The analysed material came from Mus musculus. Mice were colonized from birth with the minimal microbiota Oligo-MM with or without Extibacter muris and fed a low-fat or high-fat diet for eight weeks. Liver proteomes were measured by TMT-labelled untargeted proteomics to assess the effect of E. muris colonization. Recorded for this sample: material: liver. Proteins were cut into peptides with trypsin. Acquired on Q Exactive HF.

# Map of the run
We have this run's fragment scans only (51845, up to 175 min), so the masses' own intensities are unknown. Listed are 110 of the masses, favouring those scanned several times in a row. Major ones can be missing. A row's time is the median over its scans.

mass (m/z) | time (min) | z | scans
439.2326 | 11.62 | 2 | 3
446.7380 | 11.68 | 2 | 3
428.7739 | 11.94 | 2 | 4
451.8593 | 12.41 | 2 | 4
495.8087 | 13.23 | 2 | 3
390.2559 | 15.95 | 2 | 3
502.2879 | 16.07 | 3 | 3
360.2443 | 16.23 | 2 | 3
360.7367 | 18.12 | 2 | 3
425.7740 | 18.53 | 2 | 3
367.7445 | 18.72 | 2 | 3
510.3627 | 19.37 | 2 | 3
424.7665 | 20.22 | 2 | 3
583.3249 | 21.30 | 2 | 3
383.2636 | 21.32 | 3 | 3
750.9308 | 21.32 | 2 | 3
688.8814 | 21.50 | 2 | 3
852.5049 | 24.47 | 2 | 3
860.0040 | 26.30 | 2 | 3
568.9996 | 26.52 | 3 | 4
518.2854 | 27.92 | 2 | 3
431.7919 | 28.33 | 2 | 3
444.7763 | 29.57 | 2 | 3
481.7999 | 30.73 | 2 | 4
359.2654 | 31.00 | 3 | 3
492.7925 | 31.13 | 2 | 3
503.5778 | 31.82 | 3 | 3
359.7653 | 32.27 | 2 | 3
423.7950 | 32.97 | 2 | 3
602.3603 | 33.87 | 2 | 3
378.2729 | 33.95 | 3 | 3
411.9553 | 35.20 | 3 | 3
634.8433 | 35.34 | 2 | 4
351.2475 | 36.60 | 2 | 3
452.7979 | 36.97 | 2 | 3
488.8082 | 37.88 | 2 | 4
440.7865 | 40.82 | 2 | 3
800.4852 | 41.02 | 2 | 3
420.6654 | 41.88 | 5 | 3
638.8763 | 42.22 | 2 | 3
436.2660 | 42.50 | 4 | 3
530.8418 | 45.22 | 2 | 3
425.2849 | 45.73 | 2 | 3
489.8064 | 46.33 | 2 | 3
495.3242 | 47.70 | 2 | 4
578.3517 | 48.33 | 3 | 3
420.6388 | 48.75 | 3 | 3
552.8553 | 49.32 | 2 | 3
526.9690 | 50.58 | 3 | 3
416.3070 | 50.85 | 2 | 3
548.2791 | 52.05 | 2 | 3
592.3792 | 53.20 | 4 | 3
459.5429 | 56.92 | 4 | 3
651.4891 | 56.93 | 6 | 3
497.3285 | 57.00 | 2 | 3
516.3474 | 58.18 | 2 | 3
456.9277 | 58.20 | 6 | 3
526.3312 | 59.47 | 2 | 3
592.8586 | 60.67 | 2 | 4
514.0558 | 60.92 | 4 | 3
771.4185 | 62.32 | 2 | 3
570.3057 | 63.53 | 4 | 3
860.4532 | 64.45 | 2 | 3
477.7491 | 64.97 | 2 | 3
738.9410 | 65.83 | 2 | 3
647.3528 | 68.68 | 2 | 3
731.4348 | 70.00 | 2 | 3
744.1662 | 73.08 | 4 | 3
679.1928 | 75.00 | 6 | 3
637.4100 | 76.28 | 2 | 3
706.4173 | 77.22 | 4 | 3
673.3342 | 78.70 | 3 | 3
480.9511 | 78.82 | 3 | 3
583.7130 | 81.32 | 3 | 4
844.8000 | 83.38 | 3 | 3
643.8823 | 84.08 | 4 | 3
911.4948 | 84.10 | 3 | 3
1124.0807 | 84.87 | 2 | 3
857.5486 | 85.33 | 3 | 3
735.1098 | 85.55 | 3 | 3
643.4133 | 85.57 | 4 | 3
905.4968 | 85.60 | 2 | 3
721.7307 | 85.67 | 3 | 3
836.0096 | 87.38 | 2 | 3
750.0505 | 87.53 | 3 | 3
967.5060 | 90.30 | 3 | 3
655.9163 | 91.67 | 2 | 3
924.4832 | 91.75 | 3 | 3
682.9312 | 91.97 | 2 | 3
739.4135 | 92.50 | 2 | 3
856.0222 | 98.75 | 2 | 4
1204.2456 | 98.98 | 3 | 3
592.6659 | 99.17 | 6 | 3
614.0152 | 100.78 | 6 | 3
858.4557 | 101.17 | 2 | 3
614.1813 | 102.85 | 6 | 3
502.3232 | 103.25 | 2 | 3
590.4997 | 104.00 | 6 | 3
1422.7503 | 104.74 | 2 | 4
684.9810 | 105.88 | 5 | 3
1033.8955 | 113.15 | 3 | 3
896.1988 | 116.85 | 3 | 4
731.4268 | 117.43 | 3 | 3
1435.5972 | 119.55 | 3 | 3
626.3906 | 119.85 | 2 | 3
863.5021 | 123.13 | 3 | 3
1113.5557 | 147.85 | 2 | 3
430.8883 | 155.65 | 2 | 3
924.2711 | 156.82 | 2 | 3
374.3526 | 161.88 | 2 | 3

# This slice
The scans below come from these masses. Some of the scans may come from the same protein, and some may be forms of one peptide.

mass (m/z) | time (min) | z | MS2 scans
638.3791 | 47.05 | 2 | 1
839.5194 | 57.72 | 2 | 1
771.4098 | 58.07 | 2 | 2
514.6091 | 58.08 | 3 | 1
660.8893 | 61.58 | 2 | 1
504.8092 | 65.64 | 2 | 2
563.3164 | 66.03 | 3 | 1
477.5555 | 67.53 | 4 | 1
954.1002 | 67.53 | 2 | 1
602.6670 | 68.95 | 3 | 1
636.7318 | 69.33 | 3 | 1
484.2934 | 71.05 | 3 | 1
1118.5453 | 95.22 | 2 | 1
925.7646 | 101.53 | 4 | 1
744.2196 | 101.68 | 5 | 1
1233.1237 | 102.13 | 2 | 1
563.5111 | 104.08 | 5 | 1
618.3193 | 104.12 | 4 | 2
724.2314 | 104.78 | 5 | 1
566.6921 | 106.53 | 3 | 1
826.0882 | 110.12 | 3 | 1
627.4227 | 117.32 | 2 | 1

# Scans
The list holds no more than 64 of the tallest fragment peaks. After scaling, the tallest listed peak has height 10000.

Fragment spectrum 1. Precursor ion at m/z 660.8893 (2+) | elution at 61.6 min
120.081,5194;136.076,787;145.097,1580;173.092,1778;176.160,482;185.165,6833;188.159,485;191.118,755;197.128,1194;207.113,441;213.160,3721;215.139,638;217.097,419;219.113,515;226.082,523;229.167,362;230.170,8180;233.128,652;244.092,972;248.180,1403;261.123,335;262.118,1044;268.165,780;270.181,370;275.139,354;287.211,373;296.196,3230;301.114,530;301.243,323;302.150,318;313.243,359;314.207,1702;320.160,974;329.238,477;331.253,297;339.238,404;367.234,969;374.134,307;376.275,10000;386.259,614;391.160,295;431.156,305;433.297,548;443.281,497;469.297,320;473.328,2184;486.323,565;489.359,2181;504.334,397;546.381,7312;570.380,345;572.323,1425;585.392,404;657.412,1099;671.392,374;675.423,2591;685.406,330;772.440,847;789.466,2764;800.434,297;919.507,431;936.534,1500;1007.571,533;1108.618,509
Identified fragments:
120.081: F immonium
145.097: int(TA-CO)
173.092: int(TA)
185.165: a2
191.118: int(AF-CO)
197.128: int(IT-H2O)
213.160: b2
215.139: int(IT)
219.113: int(AF)
226.082: int(NE-H2O)
230.170: cleaved tag
244.092: int(NE)
262.118: int(FN)
296.196: b3-H2O
301.114: int(NEG)
302.150: int(TAF-H2O)
314.207: b3
320.160: int(TAF)
367.234: b4-H2O
376.275: y1
391.160: int(FNE)
489.359: y2
546.381: y3
657.412: y4-H2O
675.423: y4
772.440: y5-NH3
789.466: y5
919.507: y6-NH3
936.534: y6
1007.571: y7
1108.618: y8
Sequences that fit:
1) VITAFNEGLK[+229.1629] | 0.99
From: Hemoglobin subunit beta-2 (Hbb-b2, P02089) (or a close relative)

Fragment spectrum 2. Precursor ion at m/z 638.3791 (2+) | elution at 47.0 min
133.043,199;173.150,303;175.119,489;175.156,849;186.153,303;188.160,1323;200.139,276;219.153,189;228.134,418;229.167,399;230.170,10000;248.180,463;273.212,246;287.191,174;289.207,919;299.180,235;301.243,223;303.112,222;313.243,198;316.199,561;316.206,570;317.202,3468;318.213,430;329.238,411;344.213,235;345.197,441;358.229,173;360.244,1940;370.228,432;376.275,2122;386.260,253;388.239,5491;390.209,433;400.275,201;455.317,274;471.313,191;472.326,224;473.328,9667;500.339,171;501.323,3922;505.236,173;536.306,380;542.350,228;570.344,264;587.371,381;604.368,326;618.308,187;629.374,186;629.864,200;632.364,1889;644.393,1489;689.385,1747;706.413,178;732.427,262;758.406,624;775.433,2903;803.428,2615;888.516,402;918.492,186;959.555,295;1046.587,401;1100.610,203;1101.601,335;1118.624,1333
Identified fragments:
230.170: cleaved tag
289.207: a1
303.112: int(MGN)
317.202: b1
360.244: a2
370.228: b2-H2O
376.275: y1
388.239: b2
455.317: y2-H2O
473.328: y2
501.323: b3
570.344: y3-NH3
587.371: y3
604.368: a4
629.374: prec-H2O²⁺
629.864: prec-NH3²⁺
632.364: b4
644.393: y4
689.385: b5
758.406: y5-NH3
775.433: y5
803.428: b6
888.516: y6
959.555: y7
Sequences that fit:
1) [+229.1629]-SAIMGNPK[+229.1629] | 0.99
From: Hemoglobin subunit beta-2 (Hbb-b2, P02089) (or a close relative)

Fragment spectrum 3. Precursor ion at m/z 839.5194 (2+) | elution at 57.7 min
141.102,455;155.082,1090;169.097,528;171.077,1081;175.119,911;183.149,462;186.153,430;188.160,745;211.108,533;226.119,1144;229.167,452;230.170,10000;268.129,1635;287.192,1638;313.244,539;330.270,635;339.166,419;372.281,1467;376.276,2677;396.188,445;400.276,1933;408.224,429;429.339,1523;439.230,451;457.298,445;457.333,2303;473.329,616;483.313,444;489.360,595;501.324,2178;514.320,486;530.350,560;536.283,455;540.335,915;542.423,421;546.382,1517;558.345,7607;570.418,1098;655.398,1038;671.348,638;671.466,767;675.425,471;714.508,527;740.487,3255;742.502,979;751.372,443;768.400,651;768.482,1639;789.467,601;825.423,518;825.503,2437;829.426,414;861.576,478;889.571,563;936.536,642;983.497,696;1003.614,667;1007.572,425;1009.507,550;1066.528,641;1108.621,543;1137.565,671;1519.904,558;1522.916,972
Relative to scan 1, this peptide measures about 357.26 Da heavier. Shared peaks include scan 1's y1, y2, y3, y4, y5, y6, y7 and y8. Shifted by that mass: scan 1's b2 to 570.418 (b3 here), b3 to 671.466 (b4 here).
Identified fragments:
230.170: cleaved tag
330.270: a1
376.276: y1
429.339: a2
457.333: b2
489.360: y2
542.423: a3
546.382: y3
570.418: b3
671.466: b4
675.425: y4
714.508: a5
742.502: b5
789.467: y5
861.576: a6
889.571: b6
936.536: y6
1003.614: b7
1007.572: y7
1108.621: y8
Sequences that fit:
1) K[+229.1629]VITAFNEGLK[+229.1629] | 0.95
2) [+229.1629]-KVITAFNEGLK[+229.1629] | 0.05
The site of the modification is ambiguous.
From: Hemoglobin subunit beta-2 (Hbb-b2, P02089) (or a close relative)

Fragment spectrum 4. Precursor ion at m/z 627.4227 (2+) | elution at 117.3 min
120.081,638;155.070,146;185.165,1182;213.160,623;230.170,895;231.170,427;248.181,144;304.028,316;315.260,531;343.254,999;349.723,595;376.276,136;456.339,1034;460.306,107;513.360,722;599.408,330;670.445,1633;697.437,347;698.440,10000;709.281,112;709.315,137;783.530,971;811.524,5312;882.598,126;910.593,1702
Identified fragments:
213.160: y2-H2O
230.170: cleaved tag
231.170: y2
315.260: a1
343.254: b1
456.339: b2
513.360: b3
670.445: a5
698.440: b5
783.530: a6
811.524: b6
882.598: a7
910.593: b7
Sequences that fit:
1) [+229.1629]-LLGNAIVIVL | 0.99
From: Hemoglobin subunit beta-2 (Hbb-b2, P02089) (or a close relative)

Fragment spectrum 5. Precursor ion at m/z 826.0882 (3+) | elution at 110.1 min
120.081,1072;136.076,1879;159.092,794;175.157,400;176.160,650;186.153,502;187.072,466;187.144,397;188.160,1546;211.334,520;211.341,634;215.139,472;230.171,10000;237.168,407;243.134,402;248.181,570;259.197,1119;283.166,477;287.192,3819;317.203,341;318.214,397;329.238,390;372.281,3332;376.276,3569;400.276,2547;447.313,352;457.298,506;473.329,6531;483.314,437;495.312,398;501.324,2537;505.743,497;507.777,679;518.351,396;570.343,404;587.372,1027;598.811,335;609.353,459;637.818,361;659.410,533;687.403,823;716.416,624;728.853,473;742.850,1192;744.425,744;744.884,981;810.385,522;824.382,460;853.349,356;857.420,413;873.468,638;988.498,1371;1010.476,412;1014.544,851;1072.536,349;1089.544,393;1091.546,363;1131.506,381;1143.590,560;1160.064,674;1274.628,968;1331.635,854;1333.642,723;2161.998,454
Identified fragments: -
Sequences that fit: none found

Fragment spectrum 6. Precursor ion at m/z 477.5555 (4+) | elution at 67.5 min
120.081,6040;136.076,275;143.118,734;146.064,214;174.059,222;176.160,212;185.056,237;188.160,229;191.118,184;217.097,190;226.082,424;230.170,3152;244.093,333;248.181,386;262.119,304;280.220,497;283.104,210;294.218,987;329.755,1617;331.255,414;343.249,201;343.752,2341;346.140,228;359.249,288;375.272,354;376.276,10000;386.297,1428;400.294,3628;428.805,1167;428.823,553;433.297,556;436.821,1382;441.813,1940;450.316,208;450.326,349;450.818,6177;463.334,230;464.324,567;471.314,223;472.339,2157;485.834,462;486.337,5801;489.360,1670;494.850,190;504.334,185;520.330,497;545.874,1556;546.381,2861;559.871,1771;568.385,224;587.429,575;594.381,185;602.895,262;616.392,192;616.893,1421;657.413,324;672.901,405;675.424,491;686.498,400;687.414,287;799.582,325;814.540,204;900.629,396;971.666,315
Relative to scan 3, the neutral mass is about 229.17 Da heavier. The peaks in common include scan 3's y1, y2, y3 and y4. Shifted by that mass: scan 3's b2 to 686.498, b3 to 799.582, b4 to 900.629, b5 to 971.666.
Identified fragments:
120.081: F immonium
226.082: int(NE-H2O)
230.170: cleaved tag
244.093: int(NE)
262.119: int(FN)
294.218: b1²⁺
343.752: b2²⁺
359.249: y1-NH3
376.276: y1
400.294: b3²⁺
441.813: b4-H2O²⁺
450.818: b4²⁺
486.337: b5²⁺
489.360: y2
546.381: y3
559.871: b6²⁺
587.429: b1
616.893: b7²⁺
657.413: y4-H2O
672.901: b8-NH3²⁺
675.424: y4
686.498: b2
799.582: b3
900.629: b4
971.666: b5
Sequences that fit:
1) [+229.1629]-K[+229.1629]VITAFNEGLK[+229.1629] | 0.99
From: Hemoglobin subunit beta-2 (Hbb-b2, P02089) (or a close relative)

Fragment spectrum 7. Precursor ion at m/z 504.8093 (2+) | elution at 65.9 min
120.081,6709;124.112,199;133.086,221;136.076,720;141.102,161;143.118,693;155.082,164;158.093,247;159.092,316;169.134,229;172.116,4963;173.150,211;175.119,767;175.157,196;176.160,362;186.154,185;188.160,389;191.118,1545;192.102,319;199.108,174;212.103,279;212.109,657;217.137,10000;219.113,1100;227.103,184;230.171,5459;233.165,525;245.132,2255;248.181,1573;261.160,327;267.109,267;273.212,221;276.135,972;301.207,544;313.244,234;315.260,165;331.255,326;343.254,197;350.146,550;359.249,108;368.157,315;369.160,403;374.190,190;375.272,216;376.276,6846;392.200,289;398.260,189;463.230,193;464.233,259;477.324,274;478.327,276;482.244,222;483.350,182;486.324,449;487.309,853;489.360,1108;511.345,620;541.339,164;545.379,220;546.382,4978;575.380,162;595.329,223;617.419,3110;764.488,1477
Identified fragments:
120.081: F immonium
191.118: int(FA-CO)
217.137: a2
219.113: int(FA)
230.171: cleaved tag
233.165: int(IF-CO)
245.132: b2
261.160: int(IF)
276.135: int(FAG)
359.249: y1-NH3
374.190: b3-H2O
376.276: y1
392.200: b3
489.360: y2
546.382: y3
617.419: y4
764.488: y5
Sequences that fit:
1) MIFAGIK[+229.1629] | 0.95
From: Cytochrome c, somatic (Cycs, P62897) (or a close relative)

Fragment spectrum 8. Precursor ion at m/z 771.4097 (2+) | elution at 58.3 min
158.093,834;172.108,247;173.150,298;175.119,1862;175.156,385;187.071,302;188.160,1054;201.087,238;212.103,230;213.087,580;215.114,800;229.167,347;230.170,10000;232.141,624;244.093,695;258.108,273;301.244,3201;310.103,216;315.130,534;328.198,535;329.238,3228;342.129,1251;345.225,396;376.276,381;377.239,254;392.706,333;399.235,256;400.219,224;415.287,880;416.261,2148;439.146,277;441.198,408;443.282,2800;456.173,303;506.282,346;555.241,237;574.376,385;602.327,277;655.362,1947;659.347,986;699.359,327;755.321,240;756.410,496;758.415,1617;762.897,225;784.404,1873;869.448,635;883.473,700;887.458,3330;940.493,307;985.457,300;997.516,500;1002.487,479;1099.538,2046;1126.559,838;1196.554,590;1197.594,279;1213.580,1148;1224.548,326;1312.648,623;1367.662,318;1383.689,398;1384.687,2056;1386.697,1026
Identified fragments:
158.093: y1-NH3
175.119: y1
187.071: int(GE)
201.087: int(EA)
212.103: int(NP)
213.087: int(PD)
215.114: y2-NH3
230.170: cleaved tag
232.141: y2
244.093: int(GGE)
258.108: int(GEA)
301.244: a1
315.130: int(GGEA)
328.198: y3-NH3
329.238: b1
342.129: int(PDE)
345.225: y3
399.235: y4-NH3
415.287: a2
416.261: y4
441.198: int(PDEV)
443.282: b2
456.173: int(NPDE)
555.241: int(PDEVGG)
602.327: y6
655.362: b4
659.347: y7
756.410: a5
758.415: y8
762.897: prec-NH3²⁺
784.404: b5
869.448: y9-H2O
883.473: b6
887.458: y9
940.493: b7
985.457: y10-NH3
997.516: b8
1002.487: y10
1099.538: y11
1126.559: b9
1196.554: y12-NH3
1197.594: b10
1213.580: y12
Sequences that fit:
1) [+229.1629]-VNPDEVGGEALGR | 0.99
From: Hemoglobin subunit beta-2 (Hbb-b2, P02089) (or a close relative)

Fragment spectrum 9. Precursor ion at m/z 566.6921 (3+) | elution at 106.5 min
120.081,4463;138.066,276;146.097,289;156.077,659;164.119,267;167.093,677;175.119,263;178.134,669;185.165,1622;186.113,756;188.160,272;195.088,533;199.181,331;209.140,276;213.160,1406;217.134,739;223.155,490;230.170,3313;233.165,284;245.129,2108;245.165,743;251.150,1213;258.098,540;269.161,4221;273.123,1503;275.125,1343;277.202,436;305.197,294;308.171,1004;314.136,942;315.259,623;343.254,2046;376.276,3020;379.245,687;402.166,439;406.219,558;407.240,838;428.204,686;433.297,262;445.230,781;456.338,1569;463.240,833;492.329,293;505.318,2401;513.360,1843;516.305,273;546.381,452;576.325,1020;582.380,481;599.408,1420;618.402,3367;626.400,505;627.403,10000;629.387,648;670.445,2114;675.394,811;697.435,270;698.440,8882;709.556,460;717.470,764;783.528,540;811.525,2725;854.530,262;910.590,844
Relative to scan 4, this peptide measures about 444.22 Da heavier. Shared peaks include scan 4's b1, b2, b3, b5, b6 and b7. Shifted by that mass: that scan's y2 to 675.394 (y6 here).
Identified fragments:
167.093: int(GH-CO)
185.165: int(IV-CO)
195.088: int(GH)
213.160: int(IV)
230.170: cleaved tag
251.150: y2-H2O
269.161: y2
275.125: int(HH)
308.171: int(LGH)
315.259: a1
343.254: b1
406.219: y3
407.240: int(VLGH)
445.230: y4-H2O
456.338: b2
463.240: y4
513.360: b3
576.325: y5
599.408: a4
627.403: b4
670.445: a5
675.394: y6
698.440: b5
783.528: a6
811.525: b6
910.590: b7
Sequences that fit:
1) [+229.1629]-LLGNAIVIVLGHHL | 0.99
From: Hemoglobin subunit beta-2 (Hbb-b2, P02089) (or a close relative)

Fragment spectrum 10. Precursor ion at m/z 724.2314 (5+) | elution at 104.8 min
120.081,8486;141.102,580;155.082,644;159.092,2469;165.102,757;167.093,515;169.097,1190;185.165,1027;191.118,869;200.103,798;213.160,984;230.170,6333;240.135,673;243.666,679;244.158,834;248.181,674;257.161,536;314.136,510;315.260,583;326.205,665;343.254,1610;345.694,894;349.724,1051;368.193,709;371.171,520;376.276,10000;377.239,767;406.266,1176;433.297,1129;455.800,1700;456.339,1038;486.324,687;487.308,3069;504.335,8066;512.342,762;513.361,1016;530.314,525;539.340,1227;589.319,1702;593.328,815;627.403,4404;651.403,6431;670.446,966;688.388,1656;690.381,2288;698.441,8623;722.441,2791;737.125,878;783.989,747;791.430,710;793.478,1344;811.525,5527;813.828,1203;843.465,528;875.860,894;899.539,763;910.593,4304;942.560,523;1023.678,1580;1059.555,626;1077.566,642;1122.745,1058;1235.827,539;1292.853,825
Compared with scan 9, the neutral mass is about 1919.07 Da heavier. Shared peaks include that scan's b1, b2, b3, b4, b5, b6 and b7.
Identified fragments:
120.081: F immonium
141.102: int(PA-CO)
169.097: int(PA)
185.165: int(IV-CO)
200.103: int(AQ)
213.160: int(IV)
230.170: cleaved tag
240.135: int(PAA)
244.158: y2-NH3²⁺
315.260: a1
326.205: y3²⁺
343.254: b1
368.193: int(PAAQ)
376.276: y1
456.339: b2
486.324: y2-H2O
487.308: y2-NH3
504.335: y2
513.361: b3
530.314: int(GK[+229.1629]D)
627.403: b4
651.403: y3
670.446: a5
698.441: b5
722.441: y4
737.125: b17³⁺
783.989: b13²⁺
793.478: y5
811.525: b6
875.860: b21³⁺
899.539: b22³⁺
910.593: b7
1023.678: b8
1122.745: b9
1235.827: b10
1292.853: b11
Sequences that fit:
1) [+229.1629]-LLGNAIVIVLGHHLGK[+229.1629]DFTPAAQAAFQK[+229.1629] | 0.99
From: Hemoglobin subunit beta-2 (Hbb-b2, P02089) (or a close relative)

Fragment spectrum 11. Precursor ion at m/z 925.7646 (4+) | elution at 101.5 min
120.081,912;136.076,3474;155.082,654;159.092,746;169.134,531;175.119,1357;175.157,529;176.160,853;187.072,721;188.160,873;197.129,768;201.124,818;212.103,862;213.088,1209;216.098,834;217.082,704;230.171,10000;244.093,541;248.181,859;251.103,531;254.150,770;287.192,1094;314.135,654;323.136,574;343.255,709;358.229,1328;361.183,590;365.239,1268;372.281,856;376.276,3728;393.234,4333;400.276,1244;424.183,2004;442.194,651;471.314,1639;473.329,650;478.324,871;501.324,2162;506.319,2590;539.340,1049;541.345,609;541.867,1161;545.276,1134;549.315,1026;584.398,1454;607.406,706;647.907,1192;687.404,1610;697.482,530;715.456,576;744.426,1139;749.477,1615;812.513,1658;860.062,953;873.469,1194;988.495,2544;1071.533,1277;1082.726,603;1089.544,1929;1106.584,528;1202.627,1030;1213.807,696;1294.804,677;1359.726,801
Identified fragments:
136.076: Y immonium
159.092: W immonium
230.171: cleaved tag
287.192: b1
372.281: a2
376.276: y1
400.276: b2
473.329: a3
501.324: b3
687.404: b4
744.426: b5
860.062: y9²⁺
873.469: b6
988.495: b7
1071.533: b8-H2O
1089.544: b8
1202.627: b9
Sequences that fit:
1) [+229.1629]-GITWGEDTLMEYLENPK[+229.1629]K[+229.1629]YIPGTK[+229.1629] | 0.90
From: Cytochrome c, somatic (Cycs, P62897)

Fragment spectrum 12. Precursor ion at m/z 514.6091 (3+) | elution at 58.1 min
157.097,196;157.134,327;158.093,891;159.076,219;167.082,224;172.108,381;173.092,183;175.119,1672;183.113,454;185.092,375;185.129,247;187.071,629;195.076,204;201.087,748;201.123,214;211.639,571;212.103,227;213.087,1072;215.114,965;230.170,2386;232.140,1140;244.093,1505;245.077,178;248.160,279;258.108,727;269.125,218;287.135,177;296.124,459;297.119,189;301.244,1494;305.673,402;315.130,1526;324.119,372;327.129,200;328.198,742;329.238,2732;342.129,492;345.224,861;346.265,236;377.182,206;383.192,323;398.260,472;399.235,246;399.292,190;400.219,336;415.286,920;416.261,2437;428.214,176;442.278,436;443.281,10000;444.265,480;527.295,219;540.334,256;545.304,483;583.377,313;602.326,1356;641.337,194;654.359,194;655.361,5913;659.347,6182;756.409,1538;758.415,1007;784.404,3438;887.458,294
The same neutral mass as scan 8, at another charge and at about the same time. Shared peaks include scan 8's y1, y2, y3, y4, y6, y7, y8 and y9.
Identified fragments:
157.097: int(VG)
157.134: int(AL-CO)
158.093: y1-NH3
159.076: int(GE-CO)
173.092: int(EA-CO)
175.119: y1
185.092: int(PD-CO)
185.129: int(AL)
187.071: int(GE)
201.087: int(EA)
212.103: int(NP)
213.087: int(PD)
215.114: y2-NH3
230.170: cleaved tag
232.140: y2
244.093: int(GGE)
245.077: int(DE)
258.108: int(GEA)
301.244: a1
315.130: int(GGEA)
324.119: int(PDE-H2O)
327.129: int(NPD)
328.198: y3-NH3
329.238: b1
342.129: int(PDE)
345.224: y3
399.235: y4-NH3
415.286: a2
416.261: y4
443.281: b2
527.295: y5-H2O
540.334: b3
545.304: y5
602.326: y6
641.337: y7-H2O
655.361: b4
659.347: y7
756.409: a5
758.415: y8
784.404: b5
887.458: y9
Sequences that fit:
1) [+229.1629]-VNPDEVGGEALGR | 0.99
From: Hemoglobin subunit beta-2 (Hbb-b2, P02089) (or a close relative)

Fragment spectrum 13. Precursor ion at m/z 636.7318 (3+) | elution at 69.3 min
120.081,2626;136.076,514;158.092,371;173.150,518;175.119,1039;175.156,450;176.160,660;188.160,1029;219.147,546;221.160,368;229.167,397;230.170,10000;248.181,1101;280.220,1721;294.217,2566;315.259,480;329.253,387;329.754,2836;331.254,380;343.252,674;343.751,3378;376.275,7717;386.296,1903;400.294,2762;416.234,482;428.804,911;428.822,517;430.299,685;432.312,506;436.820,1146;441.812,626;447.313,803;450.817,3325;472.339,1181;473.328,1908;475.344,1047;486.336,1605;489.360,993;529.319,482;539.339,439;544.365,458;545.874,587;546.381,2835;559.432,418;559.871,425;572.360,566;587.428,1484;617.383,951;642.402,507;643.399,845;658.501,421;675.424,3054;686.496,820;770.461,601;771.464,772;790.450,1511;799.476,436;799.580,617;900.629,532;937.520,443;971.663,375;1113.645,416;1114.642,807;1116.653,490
Against scan 6, this peptide measures about 0.98 Da heavier. The peaks in common include that scan's b4²⁺, b5, b5²⁺, b6²⁺, y1, y2, y3 and y4. Moved by the same mass, divided by the ion's charge: that scan's b7²⁺ to 617.383.
Identified fragments:
120.081: F immonium
230.170: cleaved tag
294.217: b1²⁺
343.751: b2²⁺
376.275: y1
400.294: b3²⁺
441.812: b4-H2O²⁺
450.817: b4²⁺
486.336: b5²⁺
489.360: y2
546.381: y3
559.432: a1
559.871: b6²⁺
587.428: b1
617.383: b7²⁺
658.501: a2
675.424: y4
686.496: b2
790.450: y5
799.580: b3
900.629: b4
937.520: y6
971.663: b5
Sequences that fit:
1) [+229.1629]-K[+229.1629]VITAFN[+0.9840]EGLK[+229.1629] | 0.99
From: Hemoglobin subunit beta-2 (Hbb-b2, P02089) (or a close relative)

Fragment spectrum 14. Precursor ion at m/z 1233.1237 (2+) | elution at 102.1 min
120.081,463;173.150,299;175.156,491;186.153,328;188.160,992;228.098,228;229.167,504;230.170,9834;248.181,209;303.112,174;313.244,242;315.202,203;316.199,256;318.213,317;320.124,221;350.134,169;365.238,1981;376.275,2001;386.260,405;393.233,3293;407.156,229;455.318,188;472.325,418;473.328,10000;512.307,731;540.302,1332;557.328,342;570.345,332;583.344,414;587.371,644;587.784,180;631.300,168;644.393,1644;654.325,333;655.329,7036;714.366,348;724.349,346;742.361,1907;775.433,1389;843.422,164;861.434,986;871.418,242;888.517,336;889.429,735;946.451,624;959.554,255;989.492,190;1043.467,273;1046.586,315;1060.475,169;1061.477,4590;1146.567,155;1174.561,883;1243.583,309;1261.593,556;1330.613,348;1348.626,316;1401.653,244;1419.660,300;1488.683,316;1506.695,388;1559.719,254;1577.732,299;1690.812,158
Compared with scan 2, the neutral mass is about 1189.49 Da heavier. The peaks in common include scan 2's y1, y2, y3, y4, y5, y6 and y7. Shifted by that mass: scan 2's b1 to 1506.695 (b12 here), b2 to 1577.732 (b13 here), b3 to 1690.812 (b14 here).
Identified fragments:
120.081: F immonium
230.170: cleaved tag
303.112: int(MGN)
320.124: int(FGD)
350.134: int(FDS)
365.238: a1
376.275: y1
393.233: b1
407.156: int(DSFG)
455.318: y2-H2O
473.328: y2
512.307: a2
540.302: b2
570.345: y3-NH3
587.371: y3
644.393: y4
655.329: b3
714.366: a4
724.349: b4-H2O
742.361: b4
775.433: y5
861.434: a5
871.418: b5-H2O
888.517: y6
889.429: b5
946.451: b6
959.554: y7
1043.467: b7-H2O
1046.586: y8
1061.477: b7
1146.567: a8
1174.561: b8
1243.583: b9-H2O
1261.593: b9
1330.613: b10-H2O
1348.626: b10
1401.653: b11-H2O
1419.660: b11
1488.683: b12-H2O
1506.695: b12
1559.719: b13-H2O
1577.732: b13
1690.812: b14
Sequences that fit:
1) [+229.1629]-YFDSFGDLSSASAIMGNPK[+229.1629] | 0.99
From: Hemoglobin subunit beta-2 (Hbb-b2, P02089) (or a close relative)

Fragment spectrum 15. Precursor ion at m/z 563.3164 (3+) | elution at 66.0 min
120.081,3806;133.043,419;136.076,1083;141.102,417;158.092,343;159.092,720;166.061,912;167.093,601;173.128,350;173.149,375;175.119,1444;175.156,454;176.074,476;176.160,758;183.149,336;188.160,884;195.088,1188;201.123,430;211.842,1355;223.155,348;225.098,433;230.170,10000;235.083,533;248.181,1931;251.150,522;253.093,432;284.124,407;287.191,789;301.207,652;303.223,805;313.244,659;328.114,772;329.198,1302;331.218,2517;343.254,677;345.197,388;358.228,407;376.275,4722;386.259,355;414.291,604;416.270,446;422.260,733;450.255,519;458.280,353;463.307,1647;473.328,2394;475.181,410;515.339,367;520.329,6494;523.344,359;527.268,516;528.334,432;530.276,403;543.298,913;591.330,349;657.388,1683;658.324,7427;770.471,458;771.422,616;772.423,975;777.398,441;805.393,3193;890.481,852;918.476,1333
Identified fragments:
120.081: F immonium
167.093: int(HG-CO)
195.088: int(HG)
223.155: y2-H2O²⁺
230.170: cleaved tag
251.150: int(LH)
303.223: a1
328.114: int(PDD)
329.198: y4²⁺
331.218: b1
376.275: y1
463.307: y2
475.181: int(PDDF)
520.329: y3
543.298: b3
657.388: y4
658.324: b4
770.471: y5
777.398: a5
805.393: b5
890.481: a6
918.476: b6
Sequences that fit:
1) [+229.1629]-TPDDFLLHGSK[+229.1629] | 0.99
From: G protein-regulated inducer of neurite outgrowth 3 (Gprin3, Q8BWS5)

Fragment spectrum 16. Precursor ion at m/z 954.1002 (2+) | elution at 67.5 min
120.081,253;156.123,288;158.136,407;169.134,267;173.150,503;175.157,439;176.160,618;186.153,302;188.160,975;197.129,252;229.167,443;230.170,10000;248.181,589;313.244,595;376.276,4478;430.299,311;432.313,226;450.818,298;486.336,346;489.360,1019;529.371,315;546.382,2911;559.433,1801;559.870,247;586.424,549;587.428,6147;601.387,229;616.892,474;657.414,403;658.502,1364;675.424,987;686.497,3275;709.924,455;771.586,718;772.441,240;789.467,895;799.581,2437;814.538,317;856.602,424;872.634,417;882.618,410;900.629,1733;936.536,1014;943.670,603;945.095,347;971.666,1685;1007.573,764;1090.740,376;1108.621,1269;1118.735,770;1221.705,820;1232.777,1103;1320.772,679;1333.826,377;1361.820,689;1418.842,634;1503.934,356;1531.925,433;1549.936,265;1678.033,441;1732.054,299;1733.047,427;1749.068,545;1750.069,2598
The same neutral mass as scan 6, in a different charge state and at about the same time. The peaks in common include that scan's b5, b5²⁺, b6²⁺, b7²⁺, y1, y2, y3 and y4.
Identified fragments:
120.081: F immonium
230.170: cleaved tag
376.276: y1
486.336: b5²⁺
489.360: y2
546.382: y3
559.433: a1
559.870: b6²⁺
587.428: b1
616.892: b7²⁺
657.414: y4-H2O
658.502: a2
675.424: y4
686.497: b2
709.924: b9²⁺
771.586: a3
772.441: y5-NH3
789.467: y5
799.581: b3
872.634: a4
882.618: b4-H2O
900.629: b4
936.536: y6
943.670: a5
945.095: prec-H2O²⁺
971.666: b5
1007.573: y7
1090.740: a6
1108.621: y8
1118.735: b6
1221.705: y9
1232.777: b7
1320.772: y10
1333.826: a8
1361.820: b8
1418.842: b9
1503.934: a10
1531.925: b10
Sequences that fit:
1) [+229.1629]-K[+229.1629]VITAFNEGLK[+229.1629] | 0.99
From: Hemoglobin subunit beta-2 (Hbb-b2, P02089) (or a close relative)

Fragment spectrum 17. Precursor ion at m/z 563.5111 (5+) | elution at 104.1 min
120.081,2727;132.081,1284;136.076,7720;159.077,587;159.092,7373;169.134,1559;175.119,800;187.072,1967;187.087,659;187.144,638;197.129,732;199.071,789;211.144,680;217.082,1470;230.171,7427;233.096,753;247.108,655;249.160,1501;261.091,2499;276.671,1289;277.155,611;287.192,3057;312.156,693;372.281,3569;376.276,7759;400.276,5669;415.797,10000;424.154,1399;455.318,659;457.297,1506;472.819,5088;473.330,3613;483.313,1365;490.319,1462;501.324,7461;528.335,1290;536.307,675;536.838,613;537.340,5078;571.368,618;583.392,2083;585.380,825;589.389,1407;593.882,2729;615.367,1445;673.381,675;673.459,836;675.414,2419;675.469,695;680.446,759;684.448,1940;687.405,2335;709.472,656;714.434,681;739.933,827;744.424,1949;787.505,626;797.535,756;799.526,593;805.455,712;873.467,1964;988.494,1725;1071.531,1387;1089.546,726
Identified fragments:
136.076: Y immonium
159.077: int(GE-CO)
159.092: W immonium
187.072: int(GE)
199.071: int(DT-H2O)
217.082: int(DT)
230.171: cleaved tag
233.096: int(ME-CO)
249.160: int(YL-CO)
261.091: int(ME)
277.155: int(YL)
287.192: b1
372.281: a2
376.276: y1
400.276: b2
415.797: y3²⁺
424.154: int(MEY)
455.318: int(PK[+229.1629])
472.819: y4²⁺
473.330: a3
483.313: b3-H2O
501.324: b3
528.335: y5-H2O²⁺
537.340: y5²⁺
593.882: y6²⁺
675.414: y7²⁺
687.405: b4
739.933: y8²⁺
744.424: b5
805.455: y9²⁺
873.467: b6
988.494: b7
1071.531: b8-H2O
1089.546: b8
Sequences that fit:
1) [+229.1629]-GITWGEDTLMEYLENPK[+229.1629]K[+229.1629] with an M+2 precursor | 0.98
From: Cytochrome c, somatic (Cycs, P62897)

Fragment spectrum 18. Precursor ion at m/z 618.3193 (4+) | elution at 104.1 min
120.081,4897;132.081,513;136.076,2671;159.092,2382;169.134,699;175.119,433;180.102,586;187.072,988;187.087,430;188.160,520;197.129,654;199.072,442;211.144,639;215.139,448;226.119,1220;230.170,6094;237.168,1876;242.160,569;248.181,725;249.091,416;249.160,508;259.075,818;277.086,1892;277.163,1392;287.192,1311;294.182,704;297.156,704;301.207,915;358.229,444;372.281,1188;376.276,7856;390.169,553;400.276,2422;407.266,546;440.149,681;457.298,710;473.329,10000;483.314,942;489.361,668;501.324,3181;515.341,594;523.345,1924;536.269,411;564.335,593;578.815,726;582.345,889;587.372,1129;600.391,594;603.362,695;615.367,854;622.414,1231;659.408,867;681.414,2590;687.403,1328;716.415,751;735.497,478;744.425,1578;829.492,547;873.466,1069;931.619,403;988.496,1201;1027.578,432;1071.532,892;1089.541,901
Relative to scan 11, this peptide measures about 1229.78 Da lighter. The peaks in common include scan 11's b2, b3, b4, b5, b6, b7, b8 and y1.
Identified fragments:
136.076: Y immonium
159.092: W immonium
187.072: int(GE)
197.129: int(IT-H2O)
215.139: int(IT)
230.170: cleaved tag
237.168: y2²⁺
249.091: int(M[+15.9949]E-CO)
259.075: int(M[+15.9949]E-H2O)
277.086: int(M[+15.9949]E)
287.192: b1
372.281: a2
376.276: y1
390.169: int(LM[+15.9949]E)
400.276: b2
440.149: int(M[+15.9949]EY)
473.329: y2
483.314: b3-H2O
501.324: b3
587.372: y3
659.408: a4
687.403: b4
716.415: y4
744.425: b5
829.492: y5
873.466: b6
988.496: b7
1071.532: b8-H2O
1089.541: b8
Sequences that fit:
1) [+229.1629]-GITWGEDTLM[+15.9949]EYLENPK[+229.1629] | 0.99
From: Cytochrome c, somatic (Cycs, P62897)

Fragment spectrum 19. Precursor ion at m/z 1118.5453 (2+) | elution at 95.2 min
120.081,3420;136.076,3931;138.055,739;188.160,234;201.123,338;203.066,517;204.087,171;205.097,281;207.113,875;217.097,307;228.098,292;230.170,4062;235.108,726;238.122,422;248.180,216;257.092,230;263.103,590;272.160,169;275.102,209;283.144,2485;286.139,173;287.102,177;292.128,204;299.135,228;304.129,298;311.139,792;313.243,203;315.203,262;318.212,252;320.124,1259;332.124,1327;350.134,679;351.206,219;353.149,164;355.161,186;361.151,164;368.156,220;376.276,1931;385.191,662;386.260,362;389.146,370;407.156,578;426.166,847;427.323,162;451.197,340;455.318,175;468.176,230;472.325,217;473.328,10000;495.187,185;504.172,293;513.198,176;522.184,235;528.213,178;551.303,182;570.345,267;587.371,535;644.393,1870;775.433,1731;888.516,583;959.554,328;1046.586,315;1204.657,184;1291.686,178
Against scan 14, this peptide measures about 229.16 Da lighter. Shared peaks include that scan's y1, y2, y3, y4, y5, y6, y7 and y8. Moved by the same mass: scan 14's b2 to 311.139, b3 to 426.166, b4 to 513.198.
Identified fragments:
120.081: F immonium
136.076: Y immonium
201.123: int(LS)
203.066: int(DS)
205.097: int(FG)
207.113: int(SF-CO)
217.097: int(SF-H2O)
230.170: cleaved tag
235.108: int(SF)
263.103: int(FD)
272.160: int(SAI)
283.144: a2
286.139: int(GDL)
292.128: int(SFG)
311.139: b2
320.124: int(FGD)
332.124: int(FDS-H2O)
350.134: int(FDS)
376.276: y1
407.156: int(DSFG)
426.166: b3
455.318: y2-H2O
473.328: y2
495.187: b4-H2O
513.198: b4
570.345: y3-NH3
587.371: y3
644.393: y4
775.433: y5
888.516: y6
959.554: y7
1046.586: y8
1204.657: y10
1291.686: y11
Sequences that fit:
1) YFDSFGDLSSASAIMGNPK[+229.1629] | 0.99
From: Hemoglobin subunit beta-2 (Hbb-b2, P02089) (or a close relative)

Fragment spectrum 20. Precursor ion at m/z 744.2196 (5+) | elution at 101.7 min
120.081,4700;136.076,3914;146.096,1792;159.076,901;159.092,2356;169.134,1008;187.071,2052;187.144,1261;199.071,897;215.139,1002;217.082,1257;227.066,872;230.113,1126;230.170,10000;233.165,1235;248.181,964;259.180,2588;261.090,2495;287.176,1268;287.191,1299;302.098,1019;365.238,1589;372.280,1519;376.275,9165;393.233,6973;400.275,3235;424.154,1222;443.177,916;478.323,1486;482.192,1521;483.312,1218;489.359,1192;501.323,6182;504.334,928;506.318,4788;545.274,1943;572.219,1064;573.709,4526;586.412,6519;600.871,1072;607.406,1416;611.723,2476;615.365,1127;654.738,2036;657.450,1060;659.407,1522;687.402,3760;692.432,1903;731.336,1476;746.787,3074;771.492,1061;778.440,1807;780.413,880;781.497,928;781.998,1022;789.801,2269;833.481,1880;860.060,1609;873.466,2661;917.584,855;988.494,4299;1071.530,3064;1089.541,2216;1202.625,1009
Identified fragments:
136.076: Y immonium
159.076: int(GT)
159.092: W immonium
187.071: int(GE)
187.144: int(IT-CO)
199.071: int(DT-H2O)
215.139: int(IT)
217.082: int(DT)
230.170: cleaved tag
287.191: b1
302.098: int(GED)
372.280: a2
376.275: y1
400.275: b2
483.312: b3-H2O
501.323: b3
573.709: y9³⁺
611.723: y10³⁺
654.738: y11³⁺
659.407: a4
687.402: b4
692.432: y12³⁺
746.787: y13³⁺
789.801: y14³⁺
860.060: y9²⁺
873.466: b6
988.494: b7
1071.530: b8-H2O
1089.541: b8
1202.625: b9
Sequences that fit:
1) [+229.1629]-GITWGEDTLM[+15.9949]EYLENPK[+229.1629]K[+229.1629]YIPGTK[+229.1629] with an M+1 precursor | 0.70
2) [+229.1629]-GITWGEDTLMEYLENPK[+229.1629]K[+229.1629]YIP[+15.9949]GTK[+229.1629] with an M+1 precursor | 0.20
3) [+229.1629]-GITWGEDTLM[+15.9949]EYLEN[+0.9840]PK[+229.1629]K[+229.1629]YIPGTK[+229.1629] | 0.10
From: Cytochrome c, somatic (Cycs, P62897)

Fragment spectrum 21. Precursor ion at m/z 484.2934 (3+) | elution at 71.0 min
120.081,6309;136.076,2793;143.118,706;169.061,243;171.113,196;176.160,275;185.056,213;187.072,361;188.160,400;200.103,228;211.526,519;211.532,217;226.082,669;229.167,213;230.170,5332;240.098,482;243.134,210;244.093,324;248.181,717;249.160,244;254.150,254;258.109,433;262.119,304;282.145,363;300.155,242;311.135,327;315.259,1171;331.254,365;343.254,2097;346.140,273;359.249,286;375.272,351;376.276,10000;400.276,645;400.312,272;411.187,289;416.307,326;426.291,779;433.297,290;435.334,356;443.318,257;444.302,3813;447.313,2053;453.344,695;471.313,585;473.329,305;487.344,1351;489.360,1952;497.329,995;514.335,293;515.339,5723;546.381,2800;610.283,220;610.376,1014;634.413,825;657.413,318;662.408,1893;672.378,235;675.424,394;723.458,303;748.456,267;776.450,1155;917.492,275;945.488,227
Compared with scan 1, the neutral mass is about 130.09 Da heavier. The peaks in common include that scan's y1, y2, y3 and y4. Shifted by that mass: that scan's b2 to 343.254 (b1 here), b3 to 444.302 (b2 here).
Identified fragments:
120.081: F immonium
143.118: int(GL-CO)
169.061: int(EG-H2O)
171.113: int(GL)
187.072: int(EG)
226.082: int(NE-H2O)
230.170: cleaved tag
244.093: int(NE)
262.119: int(FN)
282.145: int(EGL-H2O)
300.155: int(EGL)
315.259: a1
343.254: b1
359.249: y1-NH3
376.276: y1
416.307: a2
426.291: b2-H2O
444.302: b2
487.344: a3
489.360: y2
497.329: b3-H2O
515.339: b3
546.381: y3
634.413: a4
657.413: y4-H2O
662.408: b4
675.424: y4
748.456: a5
776.450: b5
945.488: b7-NH3
Sequences that fit:
1) [+229.1629]-ITAFNEGLK[+229.1629] | 0.99
From: Hemoglobin subunit beta-2 (Hbb-b2, P02089) (or a close relative)

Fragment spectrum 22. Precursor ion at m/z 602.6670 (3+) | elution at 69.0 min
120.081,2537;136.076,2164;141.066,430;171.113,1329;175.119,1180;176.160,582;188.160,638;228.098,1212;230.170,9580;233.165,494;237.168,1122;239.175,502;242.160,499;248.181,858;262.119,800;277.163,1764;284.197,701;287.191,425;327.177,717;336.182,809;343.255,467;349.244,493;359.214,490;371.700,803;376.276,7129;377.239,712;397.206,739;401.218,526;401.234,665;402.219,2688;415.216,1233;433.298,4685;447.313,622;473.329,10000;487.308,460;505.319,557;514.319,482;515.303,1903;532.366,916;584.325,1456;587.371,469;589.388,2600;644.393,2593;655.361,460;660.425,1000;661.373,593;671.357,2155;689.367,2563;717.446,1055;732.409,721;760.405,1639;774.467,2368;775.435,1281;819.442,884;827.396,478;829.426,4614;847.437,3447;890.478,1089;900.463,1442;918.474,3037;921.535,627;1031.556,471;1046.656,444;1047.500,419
Compared with scan 19, this peptide measures about 430.10 Da lighter. The peaks in common include scan 19's y1, y2, y3, y4 and y5.
Identified fragments:
230.170: cleaved tag
237.168: y2²⁺
287.191: b1
376.276: y1
402.219: b2
473.329: y2
487.308: a3
515.303: b3
584.325: b4-H2O
587.371: y3
644.393: y4
661.373: a5
671.357: b5-H2O
689.367: b5
732.409: a6
760.405: b6
775.435: y5
819.442: a7
829.426: b7-H2O
847.437: b7
890.478: a8
900.463: b8-H2O
918.474: b8
1031.556: b9
Sequences that fit:
1) [+229.1629]-GDLSSASAIMGNPK[+229.1629] | 0.99
From: Hemoglobin subunit beta-2 (Hbb-b2, P02089) (or a close relative)

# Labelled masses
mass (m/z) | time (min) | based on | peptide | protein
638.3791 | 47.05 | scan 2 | [+229.1629]-SAIMGNPK[+229.1629] | Hbb-b2 (or a close relative)
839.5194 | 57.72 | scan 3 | K[+229.1629]VITAFNEGLK[+229.1629] (site uncertain) | Hbb-b2 (or a close relative)
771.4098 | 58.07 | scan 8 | [+229.1629]-VNPDEVGGEALGR | Hbb-b2 (or a close relative)
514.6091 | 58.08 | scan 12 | [+229.1629]-VNPDEVGGEALGR | Hbb-b2 (or a close relative)
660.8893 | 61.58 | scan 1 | VITAFNEGLK[+229.1629] | Hbb-b2 (or a close relative)
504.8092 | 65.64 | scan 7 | MIFAGIK[+229.1629] | Cycs (or a close relative)
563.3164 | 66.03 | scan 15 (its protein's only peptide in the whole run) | [+229.1629]-TPDDFLLHGSK[+229.1629] | Gprin3 (rests on one peptide)
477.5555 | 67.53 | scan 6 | [+229.1629]-K[+229.1629]VITAFNEGLK[+229.1629] | Hbb-b2 (or a close relative)
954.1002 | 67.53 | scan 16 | [+229.1629]-K[+229.1629]VITAFNEGLK[+229.1629] | Hbb-b2 (or a close relative)
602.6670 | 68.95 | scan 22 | [+229.1629]-GDLSSASAIMGNPK[+229.1629] | Hbb-b2 (or a close relative)
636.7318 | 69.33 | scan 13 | [+229.1629]-K[+229.1629]VITAFN[+0.9840]EGLK[+229.1629] | Hbb-b2 (or a close relative)
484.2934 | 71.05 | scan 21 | [+229.1629]-ITAFNEGLK[+229.1629] | Hbb-b2 (or a close relative)
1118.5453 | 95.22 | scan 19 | YFDSFGDLSSASAIMGNPK[+229.1629] | Hbb-b2 (or a close relative)
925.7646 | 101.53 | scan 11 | [+229.1629]-GITWGEDTLMEYLENPK[+229.1629]K[+229.1629]YIPGTK[+229.1629] | Cycs
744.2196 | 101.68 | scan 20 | [+229.1629]-GITWGEDTLM[+15.9949]EYLENPK[+229.1629]K[+229.1629]YIPGTK[+229.1629] with an M+1 precursor (modification uncertain) | Cycs
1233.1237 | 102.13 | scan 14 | [+229.1629]-YFDSFGDLSSASAIMGNPK[+229.1629] | Hbb-b2 (or a close relative)
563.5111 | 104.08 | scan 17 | [+229.1629]-GITWGEDTLMEYLENPK[+229.1629]K[+229.1629] with an M+2 precursor | Cycs
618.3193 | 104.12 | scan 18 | [+229.1629]-GITWGEDTLM[+15.9949]EYLENPK[+229.1629] | Cycs
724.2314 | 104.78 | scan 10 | [+229.1629]-LLGNAIVIVLGHHLGK[+229.1629]DFTPAAQAAFQK[+229.1629] | Hbb-b2 (or a close relative)
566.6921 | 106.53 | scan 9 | [+229.1629]-LLGNAIVIVLGHHL | Hbb-b2 (or a close relative)
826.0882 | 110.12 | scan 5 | unknown | -
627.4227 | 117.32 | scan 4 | [+229.1629]-LLGNAIVIVL | Hbb-b2 (or a close relative)

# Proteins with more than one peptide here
- Scans 1, 2, 3, 4, 6, 8, 9, 10, 12, 13, 14, 16, 19, 21 and 22: 10 peptides of Hemoglobin subunit beta-2 (Hbb-b2, P02089). These scans cover residues 19-31, 42-60, 67-77 and 106-133 of its 147 residues.
- Scans 7, 11, 17, 18 and 20: 4 peptides of Cytochrome c, somatic (Cycs, P62897). These scans cover residues 57-87 of its 105 residues. 1 of the peptides could also come from a close relative.